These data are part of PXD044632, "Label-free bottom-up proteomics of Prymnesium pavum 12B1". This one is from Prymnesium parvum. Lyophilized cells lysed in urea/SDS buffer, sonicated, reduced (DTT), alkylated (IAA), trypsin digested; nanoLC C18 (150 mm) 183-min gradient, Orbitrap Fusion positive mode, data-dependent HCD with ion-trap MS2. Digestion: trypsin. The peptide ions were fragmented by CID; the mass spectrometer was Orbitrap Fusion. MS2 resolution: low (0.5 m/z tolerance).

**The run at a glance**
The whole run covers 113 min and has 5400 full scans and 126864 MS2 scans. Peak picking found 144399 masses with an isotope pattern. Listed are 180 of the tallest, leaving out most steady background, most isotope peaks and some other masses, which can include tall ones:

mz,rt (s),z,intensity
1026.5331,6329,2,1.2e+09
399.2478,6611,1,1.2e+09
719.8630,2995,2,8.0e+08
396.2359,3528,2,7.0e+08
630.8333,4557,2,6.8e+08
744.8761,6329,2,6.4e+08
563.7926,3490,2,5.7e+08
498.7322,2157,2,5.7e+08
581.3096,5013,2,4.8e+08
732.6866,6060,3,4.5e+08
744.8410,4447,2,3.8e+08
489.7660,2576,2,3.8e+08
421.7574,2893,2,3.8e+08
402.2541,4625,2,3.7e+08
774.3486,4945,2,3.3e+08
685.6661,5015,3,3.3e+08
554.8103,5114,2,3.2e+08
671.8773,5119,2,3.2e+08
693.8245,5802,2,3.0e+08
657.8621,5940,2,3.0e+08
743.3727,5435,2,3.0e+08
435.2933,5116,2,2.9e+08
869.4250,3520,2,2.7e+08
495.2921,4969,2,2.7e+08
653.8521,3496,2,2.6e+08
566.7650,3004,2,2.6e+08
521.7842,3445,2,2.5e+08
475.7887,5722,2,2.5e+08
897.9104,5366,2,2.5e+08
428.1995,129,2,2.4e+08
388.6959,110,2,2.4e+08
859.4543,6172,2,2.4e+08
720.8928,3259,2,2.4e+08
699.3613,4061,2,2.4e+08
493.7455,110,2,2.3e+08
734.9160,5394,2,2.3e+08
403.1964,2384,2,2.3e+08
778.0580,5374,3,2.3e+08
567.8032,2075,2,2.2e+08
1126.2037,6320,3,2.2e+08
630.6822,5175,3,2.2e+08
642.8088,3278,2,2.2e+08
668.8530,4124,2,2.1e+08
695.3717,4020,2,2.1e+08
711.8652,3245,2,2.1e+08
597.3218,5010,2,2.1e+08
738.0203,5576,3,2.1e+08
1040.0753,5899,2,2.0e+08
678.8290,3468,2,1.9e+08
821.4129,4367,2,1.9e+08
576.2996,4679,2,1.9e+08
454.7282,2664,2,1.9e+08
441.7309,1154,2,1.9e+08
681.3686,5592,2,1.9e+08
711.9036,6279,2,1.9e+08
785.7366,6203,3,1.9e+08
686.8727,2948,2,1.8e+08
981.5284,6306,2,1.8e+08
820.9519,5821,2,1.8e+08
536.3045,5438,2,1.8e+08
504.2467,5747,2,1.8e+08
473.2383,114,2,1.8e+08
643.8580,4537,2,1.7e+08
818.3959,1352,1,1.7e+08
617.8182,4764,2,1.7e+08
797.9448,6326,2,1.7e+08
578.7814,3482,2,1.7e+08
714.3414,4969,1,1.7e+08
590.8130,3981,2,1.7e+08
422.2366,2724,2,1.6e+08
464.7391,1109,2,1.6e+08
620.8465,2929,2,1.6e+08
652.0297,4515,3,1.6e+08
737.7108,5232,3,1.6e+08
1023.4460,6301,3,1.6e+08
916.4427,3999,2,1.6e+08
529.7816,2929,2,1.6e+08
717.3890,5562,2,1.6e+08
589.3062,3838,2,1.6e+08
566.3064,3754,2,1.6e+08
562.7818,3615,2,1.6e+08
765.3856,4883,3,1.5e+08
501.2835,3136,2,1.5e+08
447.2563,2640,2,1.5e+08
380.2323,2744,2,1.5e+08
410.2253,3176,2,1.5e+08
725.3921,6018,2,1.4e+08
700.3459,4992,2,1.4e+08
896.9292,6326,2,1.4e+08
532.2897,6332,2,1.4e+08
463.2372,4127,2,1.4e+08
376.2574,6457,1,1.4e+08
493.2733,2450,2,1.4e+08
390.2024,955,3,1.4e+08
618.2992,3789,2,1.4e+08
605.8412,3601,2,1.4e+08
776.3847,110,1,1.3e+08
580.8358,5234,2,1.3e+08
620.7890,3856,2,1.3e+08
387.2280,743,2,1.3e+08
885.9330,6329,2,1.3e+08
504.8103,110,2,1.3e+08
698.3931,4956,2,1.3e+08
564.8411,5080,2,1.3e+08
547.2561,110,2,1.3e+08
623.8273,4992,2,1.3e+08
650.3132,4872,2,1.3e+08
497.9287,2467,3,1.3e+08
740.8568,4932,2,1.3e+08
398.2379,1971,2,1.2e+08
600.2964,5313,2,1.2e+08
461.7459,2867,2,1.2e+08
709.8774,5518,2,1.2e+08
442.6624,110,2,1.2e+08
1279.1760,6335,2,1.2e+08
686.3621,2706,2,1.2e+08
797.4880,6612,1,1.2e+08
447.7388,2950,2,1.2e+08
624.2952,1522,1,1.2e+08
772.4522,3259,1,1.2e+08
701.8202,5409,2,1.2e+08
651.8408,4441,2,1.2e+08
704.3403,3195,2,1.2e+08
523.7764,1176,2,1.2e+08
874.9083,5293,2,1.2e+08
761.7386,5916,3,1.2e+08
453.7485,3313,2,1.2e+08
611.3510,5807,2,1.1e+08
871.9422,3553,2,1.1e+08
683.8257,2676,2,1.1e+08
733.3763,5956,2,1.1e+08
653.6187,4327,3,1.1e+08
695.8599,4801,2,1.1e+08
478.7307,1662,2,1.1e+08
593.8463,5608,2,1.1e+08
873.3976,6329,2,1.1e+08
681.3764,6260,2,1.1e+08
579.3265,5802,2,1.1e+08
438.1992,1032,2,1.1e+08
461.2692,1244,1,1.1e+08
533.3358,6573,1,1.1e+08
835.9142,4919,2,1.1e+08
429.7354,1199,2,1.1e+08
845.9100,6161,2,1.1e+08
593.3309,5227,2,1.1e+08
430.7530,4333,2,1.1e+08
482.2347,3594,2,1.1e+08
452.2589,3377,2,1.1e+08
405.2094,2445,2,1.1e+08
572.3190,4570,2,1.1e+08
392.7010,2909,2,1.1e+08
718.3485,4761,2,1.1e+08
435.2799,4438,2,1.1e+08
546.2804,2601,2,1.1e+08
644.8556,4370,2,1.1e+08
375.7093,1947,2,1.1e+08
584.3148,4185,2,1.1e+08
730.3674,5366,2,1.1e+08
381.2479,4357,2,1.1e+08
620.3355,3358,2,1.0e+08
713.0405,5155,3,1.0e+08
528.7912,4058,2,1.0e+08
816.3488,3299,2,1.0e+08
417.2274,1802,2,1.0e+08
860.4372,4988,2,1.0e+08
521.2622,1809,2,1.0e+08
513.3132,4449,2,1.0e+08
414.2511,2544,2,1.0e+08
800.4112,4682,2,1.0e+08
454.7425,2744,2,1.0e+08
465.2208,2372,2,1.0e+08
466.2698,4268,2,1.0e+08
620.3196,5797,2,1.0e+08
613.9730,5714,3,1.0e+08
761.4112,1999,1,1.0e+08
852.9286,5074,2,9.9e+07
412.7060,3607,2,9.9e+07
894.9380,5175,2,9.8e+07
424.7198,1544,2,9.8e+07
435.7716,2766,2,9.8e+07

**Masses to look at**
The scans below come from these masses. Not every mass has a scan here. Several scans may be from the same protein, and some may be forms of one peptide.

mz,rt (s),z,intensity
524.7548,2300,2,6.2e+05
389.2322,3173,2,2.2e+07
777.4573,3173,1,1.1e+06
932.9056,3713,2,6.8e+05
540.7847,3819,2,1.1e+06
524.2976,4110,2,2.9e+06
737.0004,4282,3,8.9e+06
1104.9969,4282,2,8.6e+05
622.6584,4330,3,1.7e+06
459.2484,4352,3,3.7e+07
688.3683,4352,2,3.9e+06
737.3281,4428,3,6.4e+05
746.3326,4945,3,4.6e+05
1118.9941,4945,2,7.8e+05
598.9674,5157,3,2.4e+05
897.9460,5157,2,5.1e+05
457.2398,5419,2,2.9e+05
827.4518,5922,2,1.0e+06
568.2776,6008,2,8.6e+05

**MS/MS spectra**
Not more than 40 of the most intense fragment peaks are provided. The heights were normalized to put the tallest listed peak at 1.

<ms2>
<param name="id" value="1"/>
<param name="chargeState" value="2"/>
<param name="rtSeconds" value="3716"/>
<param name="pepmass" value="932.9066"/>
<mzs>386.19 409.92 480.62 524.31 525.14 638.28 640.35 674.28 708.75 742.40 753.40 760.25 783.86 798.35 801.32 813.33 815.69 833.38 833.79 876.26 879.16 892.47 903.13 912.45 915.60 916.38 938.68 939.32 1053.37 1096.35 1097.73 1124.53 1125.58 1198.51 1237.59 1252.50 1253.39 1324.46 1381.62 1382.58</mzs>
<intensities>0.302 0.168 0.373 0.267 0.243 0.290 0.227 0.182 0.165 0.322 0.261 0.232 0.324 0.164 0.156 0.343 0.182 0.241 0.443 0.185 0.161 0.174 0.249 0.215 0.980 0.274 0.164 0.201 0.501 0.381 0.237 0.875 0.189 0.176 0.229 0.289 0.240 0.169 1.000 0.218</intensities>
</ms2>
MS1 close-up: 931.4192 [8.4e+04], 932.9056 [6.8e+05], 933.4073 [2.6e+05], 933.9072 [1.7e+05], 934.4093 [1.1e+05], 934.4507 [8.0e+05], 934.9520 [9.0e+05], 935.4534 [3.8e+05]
Fragment matches: [(638.28, "y6"), (1252.50, "y11"), (742.40, "b8"), (813.33, "b9"), (524.31, "b6-H2O"), (1253.39, "y11 M+1")]
Assignment: EAVGQGAEANWNSASMDK, fairly confident

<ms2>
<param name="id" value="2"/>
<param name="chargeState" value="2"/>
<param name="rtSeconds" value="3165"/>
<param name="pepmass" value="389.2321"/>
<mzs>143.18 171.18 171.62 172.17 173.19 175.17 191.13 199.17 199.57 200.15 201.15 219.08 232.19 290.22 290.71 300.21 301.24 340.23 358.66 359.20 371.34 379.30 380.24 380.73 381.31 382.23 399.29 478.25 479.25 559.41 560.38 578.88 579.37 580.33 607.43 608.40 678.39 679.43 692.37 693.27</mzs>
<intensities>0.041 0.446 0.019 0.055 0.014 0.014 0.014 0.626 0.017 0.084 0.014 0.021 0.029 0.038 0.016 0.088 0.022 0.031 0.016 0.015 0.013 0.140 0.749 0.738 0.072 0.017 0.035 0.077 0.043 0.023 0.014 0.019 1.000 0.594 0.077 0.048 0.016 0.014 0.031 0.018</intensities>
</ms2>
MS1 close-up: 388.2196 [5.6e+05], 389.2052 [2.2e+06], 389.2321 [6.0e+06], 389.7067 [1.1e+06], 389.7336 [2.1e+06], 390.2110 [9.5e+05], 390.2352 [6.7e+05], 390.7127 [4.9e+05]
Fragment matches: [(175.17, "y1"), (232.19, "y2"), (379.30, "y3"), (478.25, "y4"), (579.37, "y5"), (290.22, "y5^2"), (199.17, "b2"), (300.21, "b3"), (399.29, "b4"), (171.18, "a2"), (380.24, "prec-H2O^2")]
Assignment: VVTVFGR, confident

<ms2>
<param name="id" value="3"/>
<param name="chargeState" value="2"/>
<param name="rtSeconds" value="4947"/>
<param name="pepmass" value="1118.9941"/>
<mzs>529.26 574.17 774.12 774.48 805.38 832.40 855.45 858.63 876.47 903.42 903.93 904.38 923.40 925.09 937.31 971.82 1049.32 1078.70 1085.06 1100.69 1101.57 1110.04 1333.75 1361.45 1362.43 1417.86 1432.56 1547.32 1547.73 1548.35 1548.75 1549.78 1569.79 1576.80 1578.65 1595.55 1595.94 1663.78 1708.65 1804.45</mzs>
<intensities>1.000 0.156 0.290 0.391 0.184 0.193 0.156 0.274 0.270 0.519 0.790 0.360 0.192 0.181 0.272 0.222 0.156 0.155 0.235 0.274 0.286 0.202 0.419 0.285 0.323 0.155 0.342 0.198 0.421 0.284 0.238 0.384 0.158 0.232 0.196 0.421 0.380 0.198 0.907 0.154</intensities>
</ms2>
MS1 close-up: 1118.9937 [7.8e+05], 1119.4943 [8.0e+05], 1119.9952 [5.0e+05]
Fragment matches: [(529.26, "y5"), (805.38, "y7"), (876.47, "y8"), (1333.75, "y12"), (1576.80, "y15"), (1663.78, "y16"), (832.40, "y16^2"), (574.17, "b4"), (1361.45, "b12"), (1432.56, "b13"), (1595.55, "b14"), (1708.65, "b15"), (903.42, "b16^2"), (1578.65, "b14-NH3"), (1110.04, "prec-H2O^2")]
Assignment: (fo)-HNMYSAGDETNLAYLPNNGK, doubtful

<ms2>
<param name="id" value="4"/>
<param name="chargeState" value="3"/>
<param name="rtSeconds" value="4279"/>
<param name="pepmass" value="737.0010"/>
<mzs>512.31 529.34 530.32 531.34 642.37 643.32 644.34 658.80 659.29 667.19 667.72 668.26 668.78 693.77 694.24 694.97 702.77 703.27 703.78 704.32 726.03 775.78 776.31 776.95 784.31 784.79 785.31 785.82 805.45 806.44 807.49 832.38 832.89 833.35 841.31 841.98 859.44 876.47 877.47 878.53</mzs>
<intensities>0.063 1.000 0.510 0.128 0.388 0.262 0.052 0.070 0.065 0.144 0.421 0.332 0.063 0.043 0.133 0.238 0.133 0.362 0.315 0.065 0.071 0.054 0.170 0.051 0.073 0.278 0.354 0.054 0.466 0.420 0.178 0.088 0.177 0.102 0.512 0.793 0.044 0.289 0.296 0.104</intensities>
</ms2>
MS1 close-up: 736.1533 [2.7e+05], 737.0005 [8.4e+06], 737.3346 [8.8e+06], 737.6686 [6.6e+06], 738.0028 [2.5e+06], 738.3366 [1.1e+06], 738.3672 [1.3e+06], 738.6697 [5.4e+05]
Fragment matches: [(529.34, "y5"), (642.37, "y6"), (805.45, "y7"), (876.47, "y8"), (704.32, "b6"), (703.27, "b13^2"), (784.79, "b14^2"), (841.31, "b15^2"), (512.31, "y5-NH3"), (693.77, "b13-H2O^2"), (667.19, "b12^2 or y12^2")]
Assignment: HNMYSAGDETNLAYLPNNGK, fairly confident

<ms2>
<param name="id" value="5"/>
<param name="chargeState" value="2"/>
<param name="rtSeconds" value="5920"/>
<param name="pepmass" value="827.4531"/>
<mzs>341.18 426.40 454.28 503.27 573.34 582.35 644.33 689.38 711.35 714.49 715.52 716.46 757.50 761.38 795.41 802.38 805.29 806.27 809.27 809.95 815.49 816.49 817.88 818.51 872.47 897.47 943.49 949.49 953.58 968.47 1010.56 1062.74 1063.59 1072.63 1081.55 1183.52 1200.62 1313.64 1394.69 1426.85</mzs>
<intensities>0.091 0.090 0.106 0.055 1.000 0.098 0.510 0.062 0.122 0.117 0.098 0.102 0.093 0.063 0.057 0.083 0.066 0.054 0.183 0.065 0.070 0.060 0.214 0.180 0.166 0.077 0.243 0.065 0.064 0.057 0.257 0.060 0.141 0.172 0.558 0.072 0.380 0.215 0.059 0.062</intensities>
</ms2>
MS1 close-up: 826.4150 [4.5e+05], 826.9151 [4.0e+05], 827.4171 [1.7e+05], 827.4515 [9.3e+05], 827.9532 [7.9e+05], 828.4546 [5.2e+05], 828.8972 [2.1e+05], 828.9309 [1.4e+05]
Fragment matches: [(573.34, "y5"), (644.33, "y6"), (757.50, "y7"), (872.47, "y8"), (943.49, "y9"), (1072.63, "y10"), (1200.62, "y11"), (1313.64, "y12"), (1426.85, "y13"), (341.18, "b4"), (454.28, "b5"), (582.35, "b6"), (711.35, "b7"), (897.47, "b9"), (1010.56, "b10"), (1081.55, "b11"), (1394.69, "b14"), (1183.52, "y11-NH3"), (1063.59, "b11-H2O"), (426.40, "a5"), (818.51, "prec-H2O^2")]
Assignment: GIGLIQEADLAPTDLK, confident

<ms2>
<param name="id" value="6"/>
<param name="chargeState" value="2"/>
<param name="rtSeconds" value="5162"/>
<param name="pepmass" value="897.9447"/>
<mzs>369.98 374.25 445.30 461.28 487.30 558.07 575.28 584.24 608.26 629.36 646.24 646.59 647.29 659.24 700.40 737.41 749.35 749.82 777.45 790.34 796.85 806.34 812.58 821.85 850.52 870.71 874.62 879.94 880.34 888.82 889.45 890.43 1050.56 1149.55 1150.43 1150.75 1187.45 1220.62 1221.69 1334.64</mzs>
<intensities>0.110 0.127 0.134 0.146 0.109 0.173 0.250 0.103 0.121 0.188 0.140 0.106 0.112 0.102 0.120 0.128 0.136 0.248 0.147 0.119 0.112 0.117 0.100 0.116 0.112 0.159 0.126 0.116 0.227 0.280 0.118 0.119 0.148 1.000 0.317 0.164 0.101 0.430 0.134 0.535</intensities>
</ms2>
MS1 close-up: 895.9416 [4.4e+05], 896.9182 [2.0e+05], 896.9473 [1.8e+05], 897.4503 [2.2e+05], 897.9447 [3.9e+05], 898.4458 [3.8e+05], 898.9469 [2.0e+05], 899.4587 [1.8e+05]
Fragment matches: [(374.25, "y3"), (445.30, "y4"), (608.26, "y5"), (737.41, "y6"), (1149.55, "y10"), (1220.62, "y11"), (1334.64, "y12"), (749.82, "y13^2"), (461.28, "b4"), (575.28, "b5"), (646.24, "b6"), (1187.45, "b11"), (790.34, "y7-H2O"), (629.36, "b6-NH3"), (888.82, "prec-H2O^2"), (1150.43, "y10 M+1"), (1221.69, "y11 M+1")]
Assignment: AILYNAPDEAEYALNK, confident

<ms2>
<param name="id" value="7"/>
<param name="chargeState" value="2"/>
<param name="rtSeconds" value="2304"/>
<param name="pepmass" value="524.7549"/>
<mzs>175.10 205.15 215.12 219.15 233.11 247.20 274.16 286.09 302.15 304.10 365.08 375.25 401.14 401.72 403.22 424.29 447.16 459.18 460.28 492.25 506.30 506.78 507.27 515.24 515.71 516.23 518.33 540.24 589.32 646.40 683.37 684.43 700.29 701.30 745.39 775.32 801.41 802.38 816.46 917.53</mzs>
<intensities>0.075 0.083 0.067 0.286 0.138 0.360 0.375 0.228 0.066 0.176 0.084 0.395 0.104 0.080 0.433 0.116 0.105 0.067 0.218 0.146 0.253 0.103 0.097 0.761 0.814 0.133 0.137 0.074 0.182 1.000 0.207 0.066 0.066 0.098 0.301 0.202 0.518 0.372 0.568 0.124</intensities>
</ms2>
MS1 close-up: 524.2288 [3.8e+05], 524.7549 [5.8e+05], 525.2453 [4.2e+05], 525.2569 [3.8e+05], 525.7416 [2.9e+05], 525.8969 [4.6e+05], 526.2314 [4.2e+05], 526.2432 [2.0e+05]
Fragment matches: [(175.10, "y1"), (274.16, "y2"), (646.40, "y6"), (745.39, "y7"), (816.46, "y8"), (917.53, "y9"), (459.18, "y9^2"), (233.11, "b2"), (304.10, "b3"), (403.22, "b4"), (775.32, "b8"), (215.12, "b2-H2O"), (286.09, "b3-H2O"), (205.15, "a2"), (375.25, "a4"), (460.28, "y4 or b5"), (589.32, "y5 or b6"), (515.71, "prec-H2O^2")]
Assignment: MTAVGEADVR, confident

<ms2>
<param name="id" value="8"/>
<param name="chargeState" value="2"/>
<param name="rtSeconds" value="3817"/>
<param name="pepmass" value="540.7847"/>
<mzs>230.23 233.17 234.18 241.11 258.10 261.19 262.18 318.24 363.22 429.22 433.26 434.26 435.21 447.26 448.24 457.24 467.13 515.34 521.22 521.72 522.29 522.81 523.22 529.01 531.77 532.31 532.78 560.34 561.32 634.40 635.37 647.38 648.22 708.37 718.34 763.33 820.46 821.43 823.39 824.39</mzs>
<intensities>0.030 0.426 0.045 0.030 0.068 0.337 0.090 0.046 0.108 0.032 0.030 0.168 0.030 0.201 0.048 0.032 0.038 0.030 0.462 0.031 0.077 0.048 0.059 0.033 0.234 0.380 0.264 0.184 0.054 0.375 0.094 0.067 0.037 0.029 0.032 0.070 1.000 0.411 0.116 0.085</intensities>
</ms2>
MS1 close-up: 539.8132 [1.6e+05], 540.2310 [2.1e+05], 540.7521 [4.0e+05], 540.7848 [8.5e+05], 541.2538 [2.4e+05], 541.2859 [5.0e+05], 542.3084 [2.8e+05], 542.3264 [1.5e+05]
Fragment matches: [(262.18, "y2"), (363.22, "y3"), (434.26, "y4"), (521.22, "y5"), (634.40, "y6"), (763.33, "y7"), (820.46, "y8"), (261.19, "b2"), (318.24, "b3"), (447.26, "b4"), (560.34, "b5"), (647.38, "b6"), (718.34, "b7"), (429.22, "b4-H2O"), (233.17, "a2"), (531.77, "prec-H2O^2"), (435.21, "y4 M+1"), (448.24, "b4 M+1"), (561.32, "b5 M+1"), (635.37, "y6 M+1"), (648.22, "b6 M+1"), (821.43, "y8 M+1")]
Assignment: FLGELSATSR, confident

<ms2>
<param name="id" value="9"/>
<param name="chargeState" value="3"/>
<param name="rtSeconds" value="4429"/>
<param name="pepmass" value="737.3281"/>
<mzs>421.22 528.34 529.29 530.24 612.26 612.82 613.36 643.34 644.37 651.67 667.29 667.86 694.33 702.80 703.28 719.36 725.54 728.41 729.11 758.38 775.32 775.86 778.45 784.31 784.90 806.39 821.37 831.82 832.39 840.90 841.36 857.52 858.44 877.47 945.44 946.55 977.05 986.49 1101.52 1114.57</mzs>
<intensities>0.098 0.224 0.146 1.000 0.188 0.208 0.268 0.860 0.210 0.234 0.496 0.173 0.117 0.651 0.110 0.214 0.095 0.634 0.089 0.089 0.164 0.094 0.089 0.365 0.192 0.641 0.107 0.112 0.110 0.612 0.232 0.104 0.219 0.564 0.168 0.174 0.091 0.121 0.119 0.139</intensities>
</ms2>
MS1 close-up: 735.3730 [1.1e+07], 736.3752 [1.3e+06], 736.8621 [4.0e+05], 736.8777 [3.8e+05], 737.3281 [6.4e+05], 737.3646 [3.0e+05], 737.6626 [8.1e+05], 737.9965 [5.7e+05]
Relative to scan 4, this peptide measures about 0.98 Da heavier. The peaks in common include that scan's b13^2, b14^2 and b15^2.
Fragment matches: [(530.24, "y5"), (643.34, "y6"), (806.39, "y7"), (877.47, "y8"), (725.54, "y13^2"), (667.29, "b12^2"), (702.80, "b13^2"), (784.31, "b14^2"), (840.90, "b15^2"), (946.55, "b17^2"), (775.32, "b14-H2O^2"), (831.82, "b15-H2O^2"), (644.37, "y6 M+1")]
Assignment: HNMYSAGDETNLAYLPNN(deam)GK, leaning / HNMYSAGDETNLAYLPN(deam)NGK, doubtful

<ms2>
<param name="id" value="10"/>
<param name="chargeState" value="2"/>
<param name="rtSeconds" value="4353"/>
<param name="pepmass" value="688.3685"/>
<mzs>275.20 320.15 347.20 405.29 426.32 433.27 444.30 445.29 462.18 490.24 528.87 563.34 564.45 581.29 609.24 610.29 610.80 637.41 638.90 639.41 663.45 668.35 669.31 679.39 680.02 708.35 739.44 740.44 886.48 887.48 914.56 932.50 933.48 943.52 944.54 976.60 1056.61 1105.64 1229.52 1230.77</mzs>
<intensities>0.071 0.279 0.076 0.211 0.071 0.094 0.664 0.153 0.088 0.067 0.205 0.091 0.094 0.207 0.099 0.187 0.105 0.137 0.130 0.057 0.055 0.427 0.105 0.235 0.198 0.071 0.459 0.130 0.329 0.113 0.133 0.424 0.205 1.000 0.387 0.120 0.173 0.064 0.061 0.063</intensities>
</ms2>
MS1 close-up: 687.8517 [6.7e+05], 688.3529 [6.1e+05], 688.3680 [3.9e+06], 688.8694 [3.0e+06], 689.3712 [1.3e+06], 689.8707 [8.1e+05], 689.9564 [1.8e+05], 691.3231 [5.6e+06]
Fragment matches: [(347.20, "y3"), (444.30, "y4"), (581.29, "y5"), (668.35, "y6"), (739.44, "y7"), (886.48, "y8"), (943.52, "y9"), (1056.61, "y10"), (528.87, "y10^2"), (610.29, "y11^2"), (638.90, "y12^2"), (320.15, "b3"), (433.27, "b4"), (490.24, "b5"), (637.41, "b6"), (708.35, "b7"), (932.50, "b9"), (1229.52, "b12"), (426.32, "y4-H2O"), (563.34, "y5-H2O"), (914.56, "b9-H2O"), (405.29, "a4"), (679.39, "prec-H2O^2"), (445.29, "y4 M+1"), (669.31, "y6 M+1"), (740.44, "y7 M+1"), (887.48, "y8 M+1"), (933.48, "b9 M+1"), (944.54, "y9 M+1")]
Assignment: VGYLGFASHPSLK, confident

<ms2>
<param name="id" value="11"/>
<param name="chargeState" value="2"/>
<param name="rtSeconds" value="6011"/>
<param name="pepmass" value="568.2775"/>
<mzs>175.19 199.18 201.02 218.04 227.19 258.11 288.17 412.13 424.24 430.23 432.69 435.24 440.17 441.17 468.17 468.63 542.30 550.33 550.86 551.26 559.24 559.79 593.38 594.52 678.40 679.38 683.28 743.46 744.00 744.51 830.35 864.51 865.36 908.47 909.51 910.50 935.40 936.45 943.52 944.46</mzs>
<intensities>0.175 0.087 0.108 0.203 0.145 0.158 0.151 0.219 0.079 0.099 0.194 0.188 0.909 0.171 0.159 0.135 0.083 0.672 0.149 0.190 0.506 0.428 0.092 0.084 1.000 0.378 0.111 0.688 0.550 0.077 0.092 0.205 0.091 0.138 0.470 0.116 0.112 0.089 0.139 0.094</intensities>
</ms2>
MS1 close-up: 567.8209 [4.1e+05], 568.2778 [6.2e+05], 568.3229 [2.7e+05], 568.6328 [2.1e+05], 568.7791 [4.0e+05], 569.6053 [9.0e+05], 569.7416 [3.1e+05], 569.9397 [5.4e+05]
Fragment matches: [(175.19, "y1"), (288.17, "y2"), (435.24, "y3"), (550.33, "y4"), (678.40, "y5"), (864.51, "y6"), (432.69, "y6^2"), (935.40, "y7"), (201.02, "b2"), (440.17, "b4-H2O"), (683.28, "b6-H2O"), (830.35, "b7-H2O"), (943.52, "b8-H2O"), (430.23, "a4"), (559.24, "prec-H2O^2"), (441.17, "b4-H2O M+1"), (679.38, "y5 M+1"), (865.36, "y6 M+1")]
Assignment: EAAWQDFLR, confident

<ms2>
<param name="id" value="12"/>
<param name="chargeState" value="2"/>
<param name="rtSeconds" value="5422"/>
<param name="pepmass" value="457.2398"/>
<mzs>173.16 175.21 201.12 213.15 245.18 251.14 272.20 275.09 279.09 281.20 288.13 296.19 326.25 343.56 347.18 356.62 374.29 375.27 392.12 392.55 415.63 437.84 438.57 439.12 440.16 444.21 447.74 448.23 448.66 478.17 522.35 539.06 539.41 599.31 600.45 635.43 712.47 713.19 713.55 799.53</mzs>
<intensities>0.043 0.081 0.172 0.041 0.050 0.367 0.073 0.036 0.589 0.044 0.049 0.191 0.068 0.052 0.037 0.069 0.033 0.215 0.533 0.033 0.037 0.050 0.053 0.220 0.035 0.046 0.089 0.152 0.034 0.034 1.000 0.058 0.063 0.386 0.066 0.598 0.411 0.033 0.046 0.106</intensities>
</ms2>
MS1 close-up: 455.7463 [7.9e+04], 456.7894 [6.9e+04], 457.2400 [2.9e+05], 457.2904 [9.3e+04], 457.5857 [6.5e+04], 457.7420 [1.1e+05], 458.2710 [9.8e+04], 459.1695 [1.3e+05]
Fragment matches: [(175.21, "y1"), (288.13, "y2"), (375.27, "y3"), (522.35, "y4"), (635.43, "y5"), (279.09, "b2"), (392.12, "b3"), (539.41, "b4"), (374.29, "b3-H2O"), (251.14, "a2"), (448.23, "prec-H2O^2")]
Assignment: DYIFSLR, confident

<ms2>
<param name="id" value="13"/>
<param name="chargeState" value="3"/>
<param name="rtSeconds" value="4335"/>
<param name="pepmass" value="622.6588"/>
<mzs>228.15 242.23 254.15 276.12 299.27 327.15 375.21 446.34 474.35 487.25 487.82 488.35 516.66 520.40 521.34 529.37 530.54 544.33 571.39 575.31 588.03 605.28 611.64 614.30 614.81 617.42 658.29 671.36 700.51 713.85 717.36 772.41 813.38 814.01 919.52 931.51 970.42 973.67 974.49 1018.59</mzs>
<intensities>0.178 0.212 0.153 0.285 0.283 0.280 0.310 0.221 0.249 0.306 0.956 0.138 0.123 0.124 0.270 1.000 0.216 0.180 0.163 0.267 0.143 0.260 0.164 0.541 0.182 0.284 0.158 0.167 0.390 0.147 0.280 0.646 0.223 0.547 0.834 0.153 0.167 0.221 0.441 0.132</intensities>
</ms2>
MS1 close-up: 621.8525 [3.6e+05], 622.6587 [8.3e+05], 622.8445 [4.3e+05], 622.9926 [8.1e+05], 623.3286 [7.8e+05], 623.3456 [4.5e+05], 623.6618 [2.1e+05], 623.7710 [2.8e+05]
Fragment matches: nothing assigned
Assignment: none found

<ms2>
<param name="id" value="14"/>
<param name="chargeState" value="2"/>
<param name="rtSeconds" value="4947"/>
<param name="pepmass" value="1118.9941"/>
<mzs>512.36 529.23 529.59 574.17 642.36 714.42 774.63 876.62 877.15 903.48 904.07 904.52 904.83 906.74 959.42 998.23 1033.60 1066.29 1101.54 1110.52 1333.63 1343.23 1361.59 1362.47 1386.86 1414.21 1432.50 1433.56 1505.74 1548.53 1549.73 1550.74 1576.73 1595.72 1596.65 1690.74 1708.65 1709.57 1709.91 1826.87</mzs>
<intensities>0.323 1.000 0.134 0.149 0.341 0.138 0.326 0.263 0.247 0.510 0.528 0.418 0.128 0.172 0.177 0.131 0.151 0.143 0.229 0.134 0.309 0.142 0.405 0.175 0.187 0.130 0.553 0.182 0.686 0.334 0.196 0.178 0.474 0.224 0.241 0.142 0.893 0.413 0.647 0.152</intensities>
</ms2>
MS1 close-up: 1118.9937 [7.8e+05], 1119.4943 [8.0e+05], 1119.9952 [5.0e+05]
Relative to scan 4, this peptide measures about 27.99 Da heavier. Recurring here: that scan's y5, y6 and y8.
Fragment matches: [(529.23, "y5"), (642.36, "y6"), (876.62, "y8"), (1333.63, "y12"), (1505.74, "y14"), (1576.73, "y15"), (1826.87, "y17"), (574.17, "b4"), (904.07, "b8"), (1033.60, "b9"), (1361.59, "b12"), (1432.50, "b13"), (1595.72, "b14"), (1708.65, "b15"), (903.48, "b16^2"), (714.42, "b6-H2O"), (1690.74, "b15-H2O"), (1362.47, "b12 M+1"), (1433.56, "b13 M+1"), (1596.65, "b14 M+1"), (1709.57, "b15 M+1")]
Assignment: (fo)-HNMYSAGDETNLAYLPNNGK, fairly confident

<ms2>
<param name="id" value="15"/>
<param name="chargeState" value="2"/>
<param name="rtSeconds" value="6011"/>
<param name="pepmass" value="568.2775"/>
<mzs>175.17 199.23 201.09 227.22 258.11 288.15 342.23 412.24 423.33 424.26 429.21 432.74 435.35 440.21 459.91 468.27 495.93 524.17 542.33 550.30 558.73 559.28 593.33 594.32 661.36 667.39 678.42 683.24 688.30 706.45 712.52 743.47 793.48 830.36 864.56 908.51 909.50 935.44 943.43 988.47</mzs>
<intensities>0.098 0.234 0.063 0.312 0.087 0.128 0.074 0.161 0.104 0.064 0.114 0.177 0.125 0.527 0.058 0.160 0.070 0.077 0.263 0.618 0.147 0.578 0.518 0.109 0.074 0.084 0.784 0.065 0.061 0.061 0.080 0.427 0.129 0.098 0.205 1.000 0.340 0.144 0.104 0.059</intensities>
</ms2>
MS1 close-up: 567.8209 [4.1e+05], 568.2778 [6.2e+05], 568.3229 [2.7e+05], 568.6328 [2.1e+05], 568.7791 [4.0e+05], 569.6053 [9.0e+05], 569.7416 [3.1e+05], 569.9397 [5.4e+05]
Same precursor as scan 11 and at about the same time. Shared peaks include that scan's y1, y2, y3, y4, y5, y6, y6^2 and y7.
Fragment matches: [(175.17, "y1"), (288.15, "y2"), (435.35, "y3"), (550.30, "y4"), (678.42, "y5"), (864.56, "y6"), (432.74, "y6^2"), (935.44, "y7"), (468.27, "y7^2"), (201.09, "b2"), (661.36, "y5-NH3"), (988.47, "y8-H2O"), (440.21, "b4-H2O"), (683.24, "b6-H2O"), (830.36, "b7-H2O"), (943.43, "b8-H2O"), (559.28, "prec-H2O^2")]
Assignment: EAAWQDFLR, confident

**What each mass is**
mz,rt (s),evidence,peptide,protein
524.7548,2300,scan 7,MTAVGEADVR,Methyltransferase FkbM domain-containing protein (A0AB34J1R5)
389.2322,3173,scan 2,VVTVFGR,Carboxylic ester hydrolase (A0AB34JN88)
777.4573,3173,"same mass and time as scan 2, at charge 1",VVTVFGR,Carboxylic ester hydrolase (A0AB34JN88)
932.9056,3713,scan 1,EAVGQGAEANWNSASMDK,Methyltransferase FkbM domain-containing protein (A0AB34J1R5)
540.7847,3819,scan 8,FLGELSATSR,Cyclic nucleotide-binding domain-containing protein (A0AB34IA12)
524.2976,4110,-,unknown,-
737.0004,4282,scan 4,HNMYSAGDETNLAYLPNNGK,Carboxylic ester hydrolase (A0AB34JN88)
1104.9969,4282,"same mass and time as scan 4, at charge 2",HNMYSAGDETNLAYLPNNGK,Carboxylic ester hydrolase (A0AB34JN88)
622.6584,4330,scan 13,unknown,-
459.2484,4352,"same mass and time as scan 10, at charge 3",VGYLGFASHPSLK,Carboxylic ester hydrolase (A0AB34JN88)
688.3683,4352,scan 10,VGYLGFASHPSLK,Carboxylic ester hydrolase (A0AB34JN88)
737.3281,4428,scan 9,HNMYSAGDETNLAYLPNN(deam)GK (uncertain),"Carboxylic ester hydrolase (A0AB34JN88), if the peptide is right"
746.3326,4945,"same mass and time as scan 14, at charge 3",(fo)-HNMYSAGDETNLAYLPNNGK,Carboxylic ester hydrolase (A0AB34JN88)
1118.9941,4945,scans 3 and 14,(fo)-HNMYSAGDETNLAYLPNNGK,Carboxylic ester hydrolase (A0AB34JN88)
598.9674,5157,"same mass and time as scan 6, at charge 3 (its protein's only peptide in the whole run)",AILYNAPDEAEYALNK,DUS-like FMN-binding domain-containing protein (A0AB34J3L9) (rests on one peptide)
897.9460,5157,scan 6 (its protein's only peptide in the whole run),AILYNAPDEAEYALNK,DUS-like FMN-binding domain-containing protein (A0AB34J3L9) (rests on one peptide)
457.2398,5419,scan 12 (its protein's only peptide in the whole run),DYIFSLR,Distal membrane arm assembly complex 2-like protein (A0AB34J242) (rests on one peptide)
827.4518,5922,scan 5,GIGLIQEADLAPTDLK,Cyclic nucleotide-binding domain-containing protein (A0AB34IA12)
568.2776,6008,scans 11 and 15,EAAWQDFLR,Cyclic nucleotide-binding domain-containing protein (A0AB34IA12)

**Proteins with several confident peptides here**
- Scans 1 and 7: 2 peptides of Methyltransferase FkbM domain-containing protein (AB1Y20_006099, A0AB34J1R5). These scans cover residues 253-262 and 361-378 of its 404 residues.
- Scans 2, 4, 10 and 14: 3 peptides of Carboxylic ester hydrolase (AB1Y20_017621, A0AB34JN88). These scans cover residues 152-178 and 181-193 of its 700 residues. Scans 3 and 9 may belong here too.
- Scans 5, 8, 11 and 15: 3 peptides of Cyclic nucleotide-binding domain-containing protein (AB1Y20_016521, A0AB34IA12). These scans cover residues 127-136, 153-168 and 587-595 of its 611 residues.